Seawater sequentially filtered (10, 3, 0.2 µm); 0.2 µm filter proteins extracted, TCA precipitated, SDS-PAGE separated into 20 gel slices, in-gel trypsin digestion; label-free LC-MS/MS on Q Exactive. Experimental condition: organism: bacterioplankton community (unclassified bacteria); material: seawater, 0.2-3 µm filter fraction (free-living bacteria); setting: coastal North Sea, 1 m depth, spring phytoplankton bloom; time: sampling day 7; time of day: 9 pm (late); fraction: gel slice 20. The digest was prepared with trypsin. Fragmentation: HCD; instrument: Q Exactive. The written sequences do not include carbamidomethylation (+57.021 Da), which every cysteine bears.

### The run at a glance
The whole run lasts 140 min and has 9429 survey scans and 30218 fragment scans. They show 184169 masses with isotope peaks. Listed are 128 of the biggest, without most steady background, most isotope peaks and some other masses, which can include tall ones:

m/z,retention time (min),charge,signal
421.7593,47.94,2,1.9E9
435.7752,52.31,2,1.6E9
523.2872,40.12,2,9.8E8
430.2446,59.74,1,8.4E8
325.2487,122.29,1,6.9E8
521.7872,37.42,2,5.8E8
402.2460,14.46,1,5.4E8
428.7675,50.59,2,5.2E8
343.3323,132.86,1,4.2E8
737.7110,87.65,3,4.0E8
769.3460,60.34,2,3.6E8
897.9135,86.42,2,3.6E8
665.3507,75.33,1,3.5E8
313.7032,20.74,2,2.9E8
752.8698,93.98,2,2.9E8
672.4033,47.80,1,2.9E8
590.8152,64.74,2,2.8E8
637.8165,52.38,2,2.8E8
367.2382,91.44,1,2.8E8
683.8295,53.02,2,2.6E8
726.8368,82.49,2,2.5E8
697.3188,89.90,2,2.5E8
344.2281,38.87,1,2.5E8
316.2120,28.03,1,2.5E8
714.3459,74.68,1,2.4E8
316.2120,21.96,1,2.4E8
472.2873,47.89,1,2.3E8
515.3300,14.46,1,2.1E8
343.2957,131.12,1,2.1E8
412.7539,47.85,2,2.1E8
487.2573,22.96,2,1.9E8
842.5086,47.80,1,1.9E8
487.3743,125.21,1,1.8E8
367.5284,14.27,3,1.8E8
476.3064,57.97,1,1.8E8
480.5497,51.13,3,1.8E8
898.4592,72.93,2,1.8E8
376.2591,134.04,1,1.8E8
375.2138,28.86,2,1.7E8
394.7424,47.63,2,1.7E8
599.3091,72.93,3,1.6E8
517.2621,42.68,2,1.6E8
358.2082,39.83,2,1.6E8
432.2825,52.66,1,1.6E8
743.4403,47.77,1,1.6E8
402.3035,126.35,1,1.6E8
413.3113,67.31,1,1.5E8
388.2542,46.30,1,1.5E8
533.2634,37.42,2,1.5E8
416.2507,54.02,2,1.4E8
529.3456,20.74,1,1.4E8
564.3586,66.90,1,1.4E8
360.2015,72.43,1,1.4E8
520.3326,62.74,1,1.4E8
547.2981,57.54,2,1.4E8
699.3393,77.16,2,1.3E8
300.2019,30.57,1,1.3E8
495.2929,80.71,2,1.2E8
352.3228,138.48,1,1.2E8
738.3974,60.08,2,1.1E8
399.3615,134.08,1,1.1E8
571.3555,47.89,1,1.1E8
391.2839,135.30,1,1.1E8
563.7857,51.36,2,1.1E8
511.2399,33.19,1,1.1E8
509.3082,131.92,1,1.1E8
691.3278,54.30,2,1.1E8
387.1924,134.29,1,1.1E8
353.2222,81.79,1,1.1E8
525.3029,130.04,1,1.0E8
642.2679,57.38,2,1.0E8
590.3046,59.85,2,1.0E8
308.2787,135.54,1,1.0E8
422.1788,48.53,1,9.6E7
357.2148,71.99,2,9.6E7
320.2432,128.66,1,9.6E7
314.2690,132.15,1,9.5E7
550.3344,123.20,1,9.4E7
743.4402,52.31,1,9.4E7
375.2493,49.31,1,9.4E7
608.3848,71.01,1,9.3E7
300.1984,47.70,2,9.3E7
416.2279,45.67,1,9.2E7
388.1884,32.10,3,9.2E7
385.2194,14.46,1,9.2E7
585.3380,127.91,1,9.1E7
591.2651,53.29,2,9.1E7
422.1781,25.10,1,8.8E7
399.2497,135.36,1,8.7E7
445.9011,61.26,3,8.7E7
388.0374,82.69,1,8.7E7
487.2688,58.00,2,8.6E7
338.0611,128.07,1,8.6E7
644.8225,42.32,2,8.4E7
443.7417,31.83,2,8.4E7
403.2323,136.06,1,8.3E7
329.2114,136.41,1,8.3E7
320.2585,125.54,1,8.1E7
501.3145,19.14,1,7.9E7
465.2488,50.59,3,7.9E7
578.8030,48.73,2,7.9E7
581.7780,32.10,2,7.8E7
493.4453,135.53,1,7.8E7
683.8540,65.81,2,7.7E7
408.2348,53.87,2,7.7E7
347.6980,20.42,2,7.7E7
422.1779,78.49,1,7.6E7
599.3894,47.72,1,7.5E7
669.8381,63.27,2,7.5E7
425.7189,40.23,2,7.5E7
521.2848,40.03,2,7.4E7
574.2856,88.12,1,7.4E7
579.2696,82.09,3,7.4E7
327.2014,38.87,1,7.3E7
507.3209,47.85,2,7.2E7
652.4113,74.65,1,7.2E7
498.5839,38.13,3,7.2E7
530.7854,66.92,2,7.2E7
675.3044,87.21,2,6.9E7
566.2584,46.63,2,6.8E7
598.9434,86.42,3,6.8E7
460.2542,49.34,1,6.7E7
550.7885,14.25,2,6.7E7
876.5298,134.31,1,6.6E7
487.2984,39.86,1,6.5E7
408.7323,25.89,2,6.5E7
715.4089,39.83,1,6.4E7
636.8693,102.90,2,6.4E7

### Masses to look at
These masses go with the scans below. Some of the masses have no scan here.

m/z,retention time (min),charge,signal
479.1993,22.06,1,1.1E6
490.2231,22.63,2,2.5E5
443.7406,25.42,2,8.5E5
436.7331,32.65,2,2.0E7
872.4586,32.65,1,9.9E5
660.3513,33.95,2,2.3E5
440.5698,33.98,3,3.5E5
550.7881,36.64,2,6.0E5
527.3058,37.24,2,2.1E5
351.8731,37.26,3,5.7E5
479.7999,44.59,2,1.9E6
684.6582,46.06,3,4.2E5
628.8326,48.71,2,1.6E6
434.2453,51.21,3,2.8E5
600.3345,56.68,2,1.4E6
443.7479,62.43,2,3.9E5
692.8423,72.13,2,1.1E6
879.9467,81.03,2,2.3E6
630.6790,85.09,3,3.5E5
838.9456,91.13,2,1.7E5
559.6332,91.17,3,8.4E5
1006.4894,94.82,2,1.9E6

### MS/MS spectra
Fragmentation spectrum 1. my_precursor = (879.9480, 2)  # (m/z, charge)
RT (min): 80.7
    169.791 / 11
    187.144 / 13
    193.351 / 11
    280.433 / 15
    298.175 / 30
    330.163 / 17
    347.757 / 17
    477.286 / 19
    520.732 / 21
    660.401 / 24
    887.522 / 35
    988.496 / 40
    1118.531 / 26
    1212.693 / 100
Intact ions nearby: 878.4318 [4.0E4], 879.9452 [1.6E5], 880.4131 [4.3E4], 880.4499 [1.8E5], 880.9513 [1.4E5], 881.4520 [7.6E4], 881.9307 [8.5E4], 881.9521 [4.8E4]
First choice: EGDTGSPEVQVAILSSR[Methyl] (confidence 35%)
Fragment annotation:
y6: 660.401
y8: 887.522
y11: 1212.693

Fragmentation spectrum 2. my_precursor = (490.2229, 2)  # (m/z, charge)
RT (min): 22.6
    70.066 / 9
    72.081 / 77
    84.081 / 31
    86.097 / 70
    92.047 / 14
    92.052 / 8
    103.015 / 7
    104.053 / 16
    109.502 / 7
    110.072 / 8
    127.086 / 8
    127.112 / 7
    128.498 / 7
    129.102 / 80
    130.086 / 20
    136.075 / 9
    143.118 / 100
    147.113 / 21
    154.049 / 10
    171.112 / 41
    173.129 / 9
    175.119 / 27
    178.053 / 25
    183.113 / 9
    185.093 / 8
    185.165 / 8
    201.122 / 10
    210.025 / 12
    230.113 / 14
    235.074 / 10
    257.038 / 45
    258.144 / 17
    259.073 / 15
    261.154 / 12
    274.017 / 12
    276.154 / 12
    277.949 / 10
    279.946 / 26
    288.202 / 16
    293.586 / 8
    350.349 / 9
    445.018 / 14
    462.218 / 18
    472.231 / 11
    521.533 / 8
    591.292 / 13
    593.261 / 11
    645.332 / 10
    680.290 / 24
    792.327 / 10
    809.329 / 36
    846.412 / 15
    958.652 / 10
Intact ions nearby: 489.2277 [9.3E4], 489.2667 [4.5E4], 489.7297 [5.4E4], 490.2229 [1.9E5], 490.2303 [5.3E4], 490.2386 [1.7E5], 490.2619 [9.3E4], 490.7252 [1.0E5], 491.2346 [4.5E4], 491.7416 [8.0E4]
First choice: AVESMGEEK (confidence 55%); or AVESGMEEK (confidence 45%)
Fragment annotation, assuming the first:
y1: 147.113
y2: 276.154
y4: 462.218
y5: 593.261
y6: 680.290
y7: 809.329
b2: 171.112
y1-H2O: 129.102
y1-NH3: 130.086
y2-H2O: 258.144
a2: 143.118
imm V: 72.081
imm K-NH3: 84.081
imm M: 104.053

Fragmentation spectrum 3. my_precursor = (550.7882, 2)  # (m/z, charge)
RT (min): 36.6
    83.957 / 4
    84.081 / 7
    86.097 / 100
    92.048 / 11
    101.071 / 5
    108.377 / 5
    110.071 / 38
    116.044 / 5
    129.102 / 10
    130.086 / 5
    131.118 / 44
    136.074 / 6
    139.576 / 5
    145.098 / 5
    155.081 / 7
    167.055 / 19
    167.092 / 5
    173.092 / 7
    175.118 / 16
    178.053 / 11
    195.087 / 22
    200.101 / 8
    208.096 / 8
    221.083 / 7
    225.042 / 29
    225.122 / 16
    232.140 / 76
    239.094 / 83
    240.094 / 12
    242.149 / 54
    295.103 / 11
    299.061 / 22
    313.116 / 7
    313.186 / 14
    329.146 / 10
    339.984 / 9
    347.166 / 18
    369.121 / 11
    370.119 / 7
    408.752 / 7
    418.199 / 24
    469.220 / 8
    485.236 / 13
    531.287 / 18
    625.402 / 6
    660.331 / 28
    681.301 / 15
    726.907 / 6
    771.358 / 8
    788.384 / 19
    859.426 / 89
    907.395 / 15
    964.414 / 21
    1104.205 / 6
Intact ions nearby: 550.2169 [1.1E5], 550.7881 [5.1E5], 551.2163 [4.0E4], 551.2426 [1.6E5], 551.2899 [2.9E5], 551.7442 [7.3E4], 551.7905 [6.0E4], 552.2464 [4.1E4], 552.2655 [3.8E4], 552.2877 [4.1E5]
First choice: LQAQEIAN[Deamidated]GR (confidence 99%)
Fragment annotation:
y1: 175.118
y2: 232.140
y3: 347.166
y4: 418.199
y5: 531.287
y6: 660.331
y7: 788.384
y8: 859.426
b2: 242.149
b3: 313.186
y7-NH3: 771.358
y9-H2O++: 485.236
b2-NH3: 225.122
internal-QA: 200.101
internal-AQE: 329.146
imm L/I: 86.097
imm Q: 101.071

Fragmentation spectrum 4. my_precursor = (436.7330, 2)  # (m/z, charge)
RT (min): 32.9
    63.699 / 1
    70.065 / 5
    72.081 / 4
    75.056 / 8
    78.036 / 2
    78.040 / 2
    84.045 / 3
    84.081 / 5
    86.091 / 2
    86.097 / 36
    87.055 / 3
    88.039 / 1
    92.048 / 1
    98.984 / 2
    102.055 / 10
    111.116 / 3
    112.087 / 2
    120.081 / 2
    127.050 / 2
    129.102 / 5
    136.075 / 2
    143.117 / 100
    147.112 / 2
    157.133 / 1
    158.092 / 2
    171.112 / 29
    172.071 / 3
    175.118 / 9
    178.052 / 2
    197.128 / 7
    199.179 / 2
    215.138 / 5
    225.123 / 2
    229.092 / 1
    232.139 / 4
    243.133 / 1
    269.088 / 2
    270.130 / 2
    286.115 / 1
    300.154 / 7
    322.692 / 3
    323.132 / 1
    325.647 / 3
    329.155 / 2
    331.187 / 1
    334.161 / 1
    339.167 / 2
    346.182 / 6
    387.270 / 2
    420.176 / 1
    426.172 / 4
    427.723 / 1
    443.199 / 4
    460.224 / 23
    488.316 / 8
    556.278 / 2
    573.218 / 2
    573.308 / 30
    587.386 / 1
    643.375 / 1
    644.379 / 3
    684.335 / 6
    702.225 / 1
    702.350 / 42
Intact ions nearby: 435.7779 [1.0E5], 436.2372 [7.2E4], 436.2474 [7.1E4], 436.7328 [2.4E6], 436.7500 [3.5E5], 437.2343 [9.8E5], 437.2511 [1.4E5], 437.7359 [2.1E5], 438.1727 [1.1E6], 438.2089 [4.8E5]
First choice: GIELNNGR (confidence 99%)
Fragment annotation:
y1: 175.118
y2: 232.139
y3: 346.182
y4: 460.224
y5: 573.308
y6: 702.350
b2: 171.112
b3: 300.154
y1-NH3: 158.092
y3-NH3: 329.155
y4-NH3: 443.199
y5-NH3: 556.278
y6-H2O: 684.335
a2: 143.117
p-H2O++: 427.723
internal-NG: 172.071
internal-IE-CO: 215.138
internal-IE-H2O: 225.123
internal-NN: 229.092
internal-IE: 243.133
internal-NNG: 286.115
imm E-H2O: 84.045
imm L/I: 86.097
imm N: 87.055
imm E: 102.055
imm R-NH3: 112.087

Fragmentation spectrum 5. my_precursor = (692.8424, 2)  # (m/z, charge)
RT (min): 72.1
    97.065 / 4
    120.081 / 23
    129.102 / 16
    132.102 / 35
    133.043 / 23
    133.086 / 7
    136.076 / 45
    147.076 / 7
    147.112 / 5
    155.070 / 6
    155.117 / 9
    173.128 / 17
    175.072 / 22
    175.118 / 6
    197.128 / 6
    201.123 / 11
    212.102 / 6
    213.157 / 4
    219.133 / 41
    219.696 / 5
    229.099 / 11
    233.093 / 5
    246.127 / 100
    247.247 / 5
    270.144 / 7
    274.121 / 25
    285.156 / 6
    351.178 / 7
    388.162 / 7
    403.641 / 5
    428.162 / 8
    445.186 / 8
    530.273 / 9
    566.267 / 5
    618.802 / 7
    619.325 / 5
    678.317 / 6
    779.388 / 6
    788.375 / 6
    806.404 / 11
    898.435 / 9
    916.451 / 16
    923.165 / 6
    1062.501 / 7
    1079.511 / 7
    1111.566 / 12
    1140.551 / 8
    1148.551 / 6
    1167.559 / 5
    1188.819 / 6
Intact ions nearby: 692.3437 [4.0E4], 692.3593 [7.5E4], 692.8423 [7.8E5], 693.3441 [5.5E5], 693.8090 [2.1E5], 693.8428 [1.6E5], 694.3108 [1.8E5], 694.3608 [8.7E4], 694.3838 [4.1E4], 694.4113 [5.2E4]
First choice: CLNGLKETYSSL (confidence 99%)
Fragment annotation:
y1: 132.102
y2: 219.133
y10: 1111.566
b2: 274.121
b3: 388.162
b4: 445.186
b8: 916.451
b9: 1079.511
y2-H2O: 201.123
b4-NH3: 428.162
b8-H2O: 898.435
b9-NH3: 1062.501
b10-H2O: 1148.551
a1: 133.043
a2: 246.127
internal-SS-CO: 147.076
internal-SS: 175.072
internal-LNG: 285.156
imm Y: 136.076

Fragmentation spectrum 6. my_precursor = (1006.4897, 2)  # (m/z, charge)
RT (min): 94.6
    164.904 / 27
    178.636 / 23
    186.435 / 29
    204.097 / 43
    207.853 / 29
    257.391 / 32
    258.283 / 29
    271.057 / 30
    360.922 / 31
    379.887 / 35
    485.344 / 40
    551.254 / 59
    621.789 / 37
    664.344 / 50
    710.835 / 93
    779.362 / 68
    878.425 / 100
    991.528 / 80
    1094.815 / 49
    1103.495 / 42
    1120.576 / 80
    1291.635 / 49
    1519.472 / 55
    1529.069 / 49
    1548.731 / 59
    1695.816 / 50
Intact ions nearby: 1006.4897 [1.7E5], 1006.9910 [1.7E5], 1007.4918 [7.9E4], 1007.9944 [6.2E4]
First choice: unknown

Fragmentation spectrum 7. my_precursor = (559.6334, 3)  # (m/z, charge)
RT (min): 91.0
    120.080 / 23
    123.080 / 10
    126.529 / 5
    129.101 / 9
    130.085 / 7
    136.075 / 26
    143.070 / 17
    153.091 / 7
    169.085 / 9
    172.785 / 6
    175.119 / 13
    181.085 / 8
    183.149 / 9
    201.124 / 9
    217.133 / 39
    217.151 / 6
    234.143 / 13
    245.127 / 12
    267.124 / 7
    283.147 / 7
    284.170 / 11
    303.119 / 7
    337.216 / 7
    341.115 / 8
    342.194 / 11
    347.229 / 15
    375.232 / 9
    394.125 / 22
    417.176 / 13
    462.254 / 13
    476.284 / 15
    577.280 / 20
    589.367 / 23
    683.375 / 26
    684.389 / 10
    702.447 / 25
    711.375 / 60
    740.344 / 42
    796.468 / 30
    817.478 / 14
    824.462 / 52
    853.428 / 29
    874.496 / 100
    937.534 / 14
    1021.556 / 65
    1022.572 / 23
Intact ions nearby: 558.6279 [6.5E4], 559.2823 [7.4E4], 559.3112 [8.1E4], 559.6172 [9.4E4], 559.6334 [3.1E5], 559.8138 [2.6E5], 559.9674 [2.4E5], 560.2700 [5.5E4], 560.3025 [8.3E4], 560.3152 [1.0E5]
First choice: DTGRPALIIYDDLSK (confidence 99%)
Fragment annotation:
y2: 234.143
y3: 347.229
y4: 462.254
y5: 577.280
y6: 740.344
y7: 853.428
b7: 711.375
b8: 824.462
b9: 937.534
y1-H2O: 129.101
y1-NH3: 130.085
a7: 683.375
a8: 796.468
internal-YDD: 394.125
imm Y: 136.075

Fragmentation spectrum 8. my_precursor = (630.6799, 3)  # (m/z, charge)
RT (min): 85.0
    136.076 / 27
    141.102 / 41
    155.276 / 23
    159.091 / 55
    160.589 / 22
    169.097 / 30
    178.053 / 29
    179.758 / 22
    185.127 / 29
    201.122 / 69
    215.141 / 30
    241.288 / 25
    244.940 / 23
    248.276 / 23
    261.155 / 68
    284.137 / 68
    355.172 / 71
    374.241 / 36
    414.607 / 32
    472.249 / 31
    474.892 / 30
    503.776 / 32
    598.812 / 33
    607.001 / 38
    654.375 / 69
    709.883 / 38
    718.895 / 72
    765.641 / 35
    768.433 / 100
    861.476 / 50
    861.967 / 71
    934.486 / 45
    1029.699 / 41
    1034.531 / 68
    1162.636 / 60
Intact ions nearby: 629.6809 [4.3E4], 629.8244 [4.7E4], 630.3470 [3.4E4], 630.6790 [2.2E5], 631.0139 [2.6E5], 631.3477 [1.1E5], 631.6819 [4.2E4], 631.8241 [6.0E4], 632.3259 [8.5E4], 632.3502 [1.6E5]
First choice: not identified

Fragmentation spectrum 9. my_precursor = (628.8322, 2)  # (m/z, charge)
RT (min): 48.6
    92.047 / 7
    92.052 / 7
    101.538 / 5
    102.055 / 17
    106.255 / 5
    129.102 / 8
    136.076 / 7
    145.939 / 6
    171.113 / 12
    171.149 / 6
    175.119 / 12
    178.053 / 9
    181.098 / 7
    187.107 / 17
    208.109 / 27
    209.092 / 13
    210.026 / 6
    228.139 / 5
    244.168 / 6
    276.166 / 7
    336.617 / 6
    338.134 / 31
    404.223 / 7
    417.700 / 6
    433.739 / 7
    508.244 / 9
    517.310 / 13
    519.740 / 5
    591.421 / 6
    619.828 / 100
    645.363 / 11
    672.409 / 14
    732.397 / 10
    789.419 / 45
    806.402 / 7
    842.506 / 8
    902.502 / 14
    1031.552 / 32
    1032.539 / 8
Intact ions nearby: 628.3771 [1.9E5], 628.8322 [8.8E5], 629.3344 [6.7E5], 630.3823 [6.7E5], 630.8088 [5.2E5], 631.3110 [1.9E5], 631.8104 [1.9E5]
First choice: QPELGSQLQTR (confidence 99%)
Fragment annotation:
y1: 175.119
y2: 276.166
y3: 404.223
y4: 517.310
y5: 645.363
y6: 732.397
y7: 789.419
y8: 902.502
y9: 1031.552
b2-H2O: 208.109
b2-NH3: 209.092
b3-NH3: 338.134
b5-NH3: 508.244
p-H2O++: 619.828
internal-LG: 171.113
imm E: 102.055

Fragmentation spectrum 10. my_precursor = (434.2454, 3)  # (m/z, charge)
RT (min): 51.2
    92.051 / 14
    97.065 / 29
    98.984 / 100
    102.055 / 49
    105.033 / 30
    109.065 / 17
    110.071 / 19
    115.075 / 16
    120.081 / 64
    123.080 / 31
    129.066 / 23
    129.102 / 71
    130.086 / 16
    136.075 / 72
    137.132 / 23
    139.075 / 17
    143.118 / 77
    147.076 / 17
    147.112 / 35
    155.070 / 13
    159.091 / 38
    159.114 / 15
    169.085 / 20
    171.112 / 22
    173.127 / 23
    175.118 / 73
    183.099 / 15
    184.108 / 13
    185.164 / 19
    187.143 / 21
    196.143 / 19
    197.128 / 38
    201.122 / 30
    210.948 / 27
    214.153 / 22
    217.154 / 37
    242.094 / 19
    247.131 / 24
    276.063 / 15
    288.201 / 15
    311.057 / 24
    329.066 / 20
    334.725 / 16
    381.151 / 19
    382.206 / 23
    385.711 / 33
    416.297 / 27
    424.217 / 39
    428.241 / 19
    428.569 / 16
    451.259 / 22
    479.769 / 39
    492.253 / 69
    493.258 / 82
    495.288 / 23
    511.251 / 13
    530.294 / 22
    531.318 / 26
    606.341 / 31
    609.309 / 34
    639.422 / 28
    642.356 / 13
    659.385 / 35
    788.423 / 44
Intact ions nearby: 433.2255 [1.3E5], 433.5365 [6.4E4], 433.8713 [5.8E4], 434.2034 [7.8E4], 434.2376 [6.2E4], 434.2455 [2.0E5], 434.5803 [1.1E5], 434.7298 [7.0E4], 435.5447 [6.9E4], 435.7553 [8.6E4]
First choice: QLTGLEQDKLR (confidence 99%)
Fragment annotation:
y1: 175.118
y2: 288.201
y3: 416.297
y4: 531.318
y5: 659.385
y6: 788.423
y7++: 451.259
y8++: 479.769
y9++: 530.294
b6: 642.356
y6-H2O++: 385.711
b4-H2O: 382.206
b5-H2O: 495.288
a2: 214.153
p-H2O+++: 428.241
p-NH3+++: 428.569
imm E: 102.055

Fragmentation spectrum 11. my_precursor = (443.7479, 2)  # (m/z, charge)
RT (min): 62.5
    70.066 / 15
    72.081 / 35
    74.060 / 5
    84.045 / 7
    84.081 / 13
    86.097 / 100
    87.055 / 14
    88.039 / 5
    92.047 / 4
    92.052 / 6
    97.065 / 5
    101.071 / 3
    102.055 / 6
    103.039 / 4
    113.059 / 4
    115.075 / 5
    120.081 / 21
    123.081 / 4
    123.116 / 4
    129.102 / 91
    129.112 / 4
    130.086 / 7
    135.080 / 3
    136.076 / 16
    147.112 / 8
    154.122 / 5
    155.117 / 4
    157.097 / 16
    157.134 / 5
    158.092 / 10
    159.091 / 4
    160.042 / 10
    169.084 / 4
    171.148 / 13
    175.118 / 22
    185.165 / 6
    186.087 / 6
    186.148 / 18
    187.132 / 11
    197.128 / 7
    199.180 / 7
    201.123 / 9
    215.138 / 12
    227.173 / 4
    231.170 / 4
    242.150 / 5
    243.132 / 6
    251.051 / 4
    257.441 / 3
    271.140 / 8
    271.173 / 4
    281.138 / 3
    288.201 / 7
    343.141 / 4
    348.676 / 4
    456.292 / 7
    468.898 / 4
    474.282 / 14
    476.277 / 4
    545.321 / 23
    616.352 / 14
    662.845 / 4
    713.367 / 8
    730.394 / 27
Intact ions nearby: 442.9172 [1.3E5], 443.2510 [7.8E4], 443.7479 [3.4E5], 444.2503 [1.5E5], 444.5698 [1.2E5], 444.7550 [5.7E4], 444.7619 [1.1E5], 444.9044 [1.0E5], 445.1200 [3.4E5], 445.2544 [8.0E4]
First choice: GVNAAWLR (confidence 99%)
Fragment annotation:
y1: 175.118
y2: 288.201
y3: 474.282
y4: 545.321
y5: 616.352
y6: 730.394
b2: 157.097
b3: 271.140
y1-NH3: 158.092
y2-NH3: 271.173
y6-NH3: 713.367
a2: 129.102
internal-NA: 186.087
imm V: 72.081
imm L/I: 86.097
imm N: 87.055
imm R: 129.112
imm W: 159.091

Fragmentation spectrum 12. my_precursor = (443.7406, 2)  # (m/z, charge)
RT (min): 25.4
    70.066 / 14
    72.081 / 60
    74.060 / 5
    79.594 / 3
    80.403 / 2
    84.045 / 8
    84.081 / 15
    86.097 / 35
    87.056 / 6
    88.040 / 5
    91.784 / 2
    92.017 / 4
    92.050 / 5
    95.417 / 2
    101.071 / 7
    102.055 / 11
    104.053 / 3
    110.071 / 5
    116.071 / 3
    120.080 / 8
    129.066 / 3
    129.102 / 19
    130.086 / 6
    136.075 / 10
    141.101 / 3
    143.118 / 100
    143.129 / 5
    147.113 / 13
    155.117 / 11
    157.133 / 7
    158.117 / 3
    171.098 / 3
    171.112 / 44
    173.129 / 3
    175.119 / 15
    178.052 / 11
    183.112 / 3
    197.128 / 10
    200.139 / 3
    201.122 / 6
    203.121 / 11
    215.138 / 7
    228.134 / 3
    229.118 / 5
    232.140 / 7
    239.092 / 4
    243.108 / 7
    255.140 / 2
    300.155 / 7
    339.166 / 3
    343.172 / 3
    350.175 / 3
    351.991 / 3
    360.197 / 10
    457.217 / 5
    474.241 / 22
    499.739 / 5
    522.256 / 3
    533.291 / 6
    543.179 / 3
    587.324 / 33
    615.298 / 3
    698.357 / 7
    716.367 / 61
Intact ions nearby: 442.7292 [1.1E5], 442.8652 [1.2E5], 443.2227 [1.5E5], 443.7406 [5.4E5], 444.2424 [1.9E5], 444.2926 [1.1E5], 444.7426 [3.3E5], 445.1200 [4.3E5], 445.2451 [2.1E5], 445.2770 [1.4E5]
First choice: none found

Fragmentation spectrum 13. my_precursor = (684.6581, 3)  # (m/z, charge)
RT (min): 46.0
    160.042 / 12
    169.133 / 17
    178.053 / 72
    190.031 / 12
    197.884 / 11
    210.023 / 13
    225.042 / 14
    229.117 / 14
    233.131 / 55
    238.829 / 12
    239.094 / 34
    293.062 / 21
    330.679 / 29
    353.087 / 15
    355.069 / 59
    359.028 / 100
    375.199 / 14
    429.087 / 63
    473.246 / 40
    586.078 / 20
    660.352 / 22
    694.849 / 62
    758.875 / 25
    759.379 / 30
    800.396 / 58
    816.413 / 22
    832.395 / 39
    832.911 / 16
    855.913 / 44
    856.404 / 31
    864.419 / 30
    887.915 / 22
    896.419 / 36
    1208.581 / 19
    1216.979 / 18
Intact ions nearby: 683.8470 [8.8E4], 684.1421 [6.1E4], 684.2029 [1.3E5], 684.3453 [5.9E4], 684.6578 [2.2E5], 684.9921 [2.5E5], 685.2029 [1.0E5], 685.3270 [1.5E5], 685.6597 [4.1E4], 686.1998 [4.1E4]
First choice: M[Oxidation]IQM[Oxidation]QTNLDVADNSGARR (confidence 90%)
Fragment annotation:
y6: 660.352
y6++: 330.679
y9++: 473.246
y13++: 694.849
y14++: 758.875
y15++: 832.395
y16++: 896.419
y15-CH4SO++: 800.396
y16-CH4SO++: 864.419
y16-NH3++: 887.915
a2: 233.131
y14++ isotope: 759.379

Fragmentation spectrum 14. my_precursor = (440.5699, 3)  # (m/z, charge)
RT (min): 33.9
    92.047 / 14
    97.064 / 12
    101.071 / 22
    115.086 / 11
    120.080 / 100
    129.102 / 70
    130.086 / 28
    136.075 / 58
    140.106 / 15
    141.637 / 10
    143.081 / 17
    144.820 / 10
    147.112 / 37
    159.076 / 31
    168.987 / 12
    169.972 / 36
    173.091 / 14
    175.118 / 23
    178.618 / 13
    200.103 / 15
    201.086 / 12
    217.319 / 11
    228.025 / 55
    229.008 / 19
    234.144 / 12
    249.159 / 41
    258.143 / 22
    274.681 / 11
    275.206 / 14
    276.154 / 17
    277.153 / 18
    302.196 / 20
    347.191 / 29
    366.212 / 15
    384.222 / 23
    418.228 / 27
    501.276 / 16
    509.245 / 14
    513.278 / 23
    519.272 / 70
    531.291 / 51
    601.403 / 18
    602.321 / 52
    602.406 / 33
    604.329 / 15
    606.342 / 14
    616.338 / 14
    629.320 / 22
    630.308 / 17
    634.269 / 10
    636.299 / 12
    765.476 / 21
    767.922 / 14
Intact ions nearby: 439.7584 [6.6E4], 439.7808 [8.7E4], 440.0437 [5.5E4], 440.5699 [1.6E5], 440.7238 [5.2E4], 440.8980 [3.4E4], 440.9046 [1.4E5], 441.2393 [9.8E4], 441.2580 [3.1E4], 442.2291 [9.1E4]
First choice: KGTPFAAQTAAEK (confidence 98%)
Fragment annotation:
y1: 147.112
y2: 276.154
y3: 347.191
y4: 418.228
y5: 519.272
b4: 384.222
b5: 531.291
y1-H2O: 129.102
y1-NH3: 130.086
y2-H2O: 258.143
y6-H2O: 629.320
y6-NH3: 630.308
b4-H2O: 366.212
b5-H2O: 513.278
internal-AA-CO: 115.086
internal-AA: 143.081
internal-GT: 159.076
internal-TA: 173.091
internal-AQ: 200.103
internal-AE: 201.086
imm Q: 101.071
imm F: 120.080

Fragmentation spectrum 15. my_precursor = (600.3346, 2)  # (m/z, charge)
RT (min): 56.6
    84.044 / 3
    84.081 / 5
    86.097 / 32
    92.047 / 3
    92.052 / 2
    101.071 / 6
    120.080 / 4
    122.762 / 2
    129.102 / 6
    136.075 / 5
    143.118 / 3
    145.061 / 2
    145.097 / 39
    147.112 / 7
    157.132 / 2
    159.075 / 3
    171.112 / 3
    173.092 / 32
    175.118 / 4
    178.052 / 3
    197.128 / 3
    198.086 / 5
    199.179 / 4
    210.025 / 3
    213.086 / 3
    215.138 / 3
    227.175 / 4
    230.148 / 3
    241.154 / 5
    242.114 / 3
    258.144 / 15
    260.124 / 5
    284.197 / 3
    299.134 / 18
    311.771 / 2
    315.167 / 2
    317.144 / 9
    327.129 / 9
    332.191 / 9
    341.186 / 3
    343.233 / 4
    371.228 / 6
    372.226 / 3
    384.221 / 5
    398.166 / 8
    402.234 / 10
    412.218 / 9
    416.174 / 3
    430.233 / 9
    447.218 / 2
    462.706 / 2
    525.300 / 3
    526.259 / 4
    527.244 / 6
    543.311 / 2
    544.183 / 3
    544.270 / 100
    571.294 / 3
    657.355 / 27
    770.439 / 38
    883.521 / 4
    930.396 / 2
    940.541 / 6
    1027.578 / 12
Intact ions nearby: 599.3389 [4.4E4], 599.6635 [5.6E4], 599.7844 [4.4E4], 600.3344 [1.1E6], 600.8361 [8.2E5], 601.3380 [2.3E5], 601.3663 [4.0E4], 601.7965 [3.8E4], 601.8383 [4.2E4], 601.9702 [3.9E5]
First choice: TASGIIIPDNAK (confidence 99%)
Fragment annotation:
y1: 147.112
y3: 332.191
y4: 447.218
y5: 544.270
y6: 657.355
y7: 770.439
y8: 883.521
y9: 940.541
y10: 1027.578
b2: 173.092
b3: 260.124
b4: 317.144
b5: 430.233
b6: 543.311
y1-H2O: 129.102
y3-NH3: 315.167
y5-H2O: 526.259
y5-NH3: 527.244
b3-H2O: 242.114
b4-H2O: 299.134
b5-H2O: 412.218
b6-H2O: 525.300
a2: 145.097
a5: 402.234
internal-GI-CO: 143.118
internal-SG: 145.061
internal-AS: 159.075
internal-GI: 171.112
internal-II-CO: 199.179
internal-PD: 213.086
internal-II: 227.175
internal-SGI: 258.144
internal-GII: 284.197
internal-PDN: 327.129
internal-SGII: 371.228
internal-PDNA: 398.166
imm K-NH3: 84.081
imm L/I: 86.097

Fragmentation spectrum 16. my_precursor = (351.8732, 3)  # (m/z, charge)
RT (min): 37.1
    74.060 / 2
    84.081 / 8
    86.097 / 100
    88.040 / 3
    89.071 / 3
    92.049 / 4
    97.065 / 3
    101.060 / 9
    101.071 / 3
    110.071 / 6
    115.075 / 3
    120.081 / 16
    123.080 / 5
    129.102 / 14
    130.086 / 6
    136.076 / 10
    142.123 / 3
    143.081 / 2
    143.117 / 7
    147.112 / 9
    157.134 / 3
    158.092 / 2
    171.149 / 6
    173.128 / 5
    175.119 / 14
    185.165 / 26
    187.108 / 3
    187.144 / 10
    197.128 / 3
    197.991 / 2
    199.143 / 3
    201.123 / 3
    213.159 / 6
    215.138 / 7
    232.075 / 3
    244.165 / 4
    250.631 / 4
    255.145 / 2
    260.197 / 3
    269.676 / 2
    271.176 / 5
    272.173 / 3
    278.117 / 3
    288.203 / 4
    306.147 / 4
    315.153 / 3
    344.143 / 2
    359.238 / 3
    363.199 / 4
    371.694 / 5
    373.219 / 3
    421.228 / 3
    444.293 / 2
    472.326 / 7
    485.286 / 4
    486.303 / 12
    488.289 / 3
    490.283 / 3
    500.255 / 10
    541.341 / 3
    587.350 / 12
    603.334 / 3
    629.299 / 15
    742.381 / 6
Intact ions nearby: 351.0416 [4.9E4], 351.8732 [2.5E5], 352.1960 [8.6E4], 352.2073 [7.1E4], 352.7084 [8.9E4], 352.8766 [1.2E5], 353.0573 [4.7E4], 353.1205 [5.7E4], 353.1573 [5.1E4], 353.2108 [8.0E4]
First choice: LVVIEHSTR (confidence 99%)
Fragment annotation:
y1: 175.119
y3: 363.199
y4: 500.255
y4++: 250.631
y5: 629.299
y5++: 315.153
y6: 742.381
y6++: 371.694
y7++: 421.228
b2: 213.159
y1-NH3: 158.092
y5-H2O++: 306.147
a2: 185.165
internal-VV-CO: 171.149
internal-VV: 199.143
imm T: 74.060
imm L/I: 86.097
imm H: 110.071

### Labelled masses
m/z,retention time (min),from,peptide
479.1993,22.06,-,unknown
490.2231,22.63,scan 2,AVESMGEEK (uncertain)
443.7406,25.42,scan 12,unknown
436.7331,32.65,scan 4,GIELNNGR
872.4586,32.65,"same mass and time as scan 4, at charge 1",GIELNNGR
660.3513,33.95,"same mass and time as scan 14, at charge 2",KGTPFAAQTAAEK
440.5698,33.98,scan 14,KGTPFAAQTAAEK
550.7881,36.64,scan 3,LQAQEIAN[Deamidated]GR
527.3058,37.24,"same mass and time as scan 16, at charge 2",LVVIEHSTR
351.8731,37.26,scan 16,LVVIEHSTR
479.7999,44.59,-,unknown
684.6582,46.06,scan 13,M[Oxidation]IQM[Oxidation]QTNLDVADNSGARR
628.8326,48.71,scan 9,QPELGSQLQTR
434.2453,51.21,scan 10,QLTGLEQDKLR
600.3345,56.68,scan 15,TASGIIIPDNAK
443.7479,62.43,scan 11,GVNAAWLR
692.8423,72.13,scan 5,CLNGLKETYSSL
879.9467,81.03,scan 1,EGDTGSPEVQVAILSSR[Methyl] (only a guess)
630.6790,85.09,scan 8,unknown
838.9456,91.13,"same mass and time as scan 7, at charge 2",DTGRPALIIYDDLSK
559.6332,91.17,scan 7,DTGRPALIIYDDLSK
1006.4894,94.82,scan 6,unknown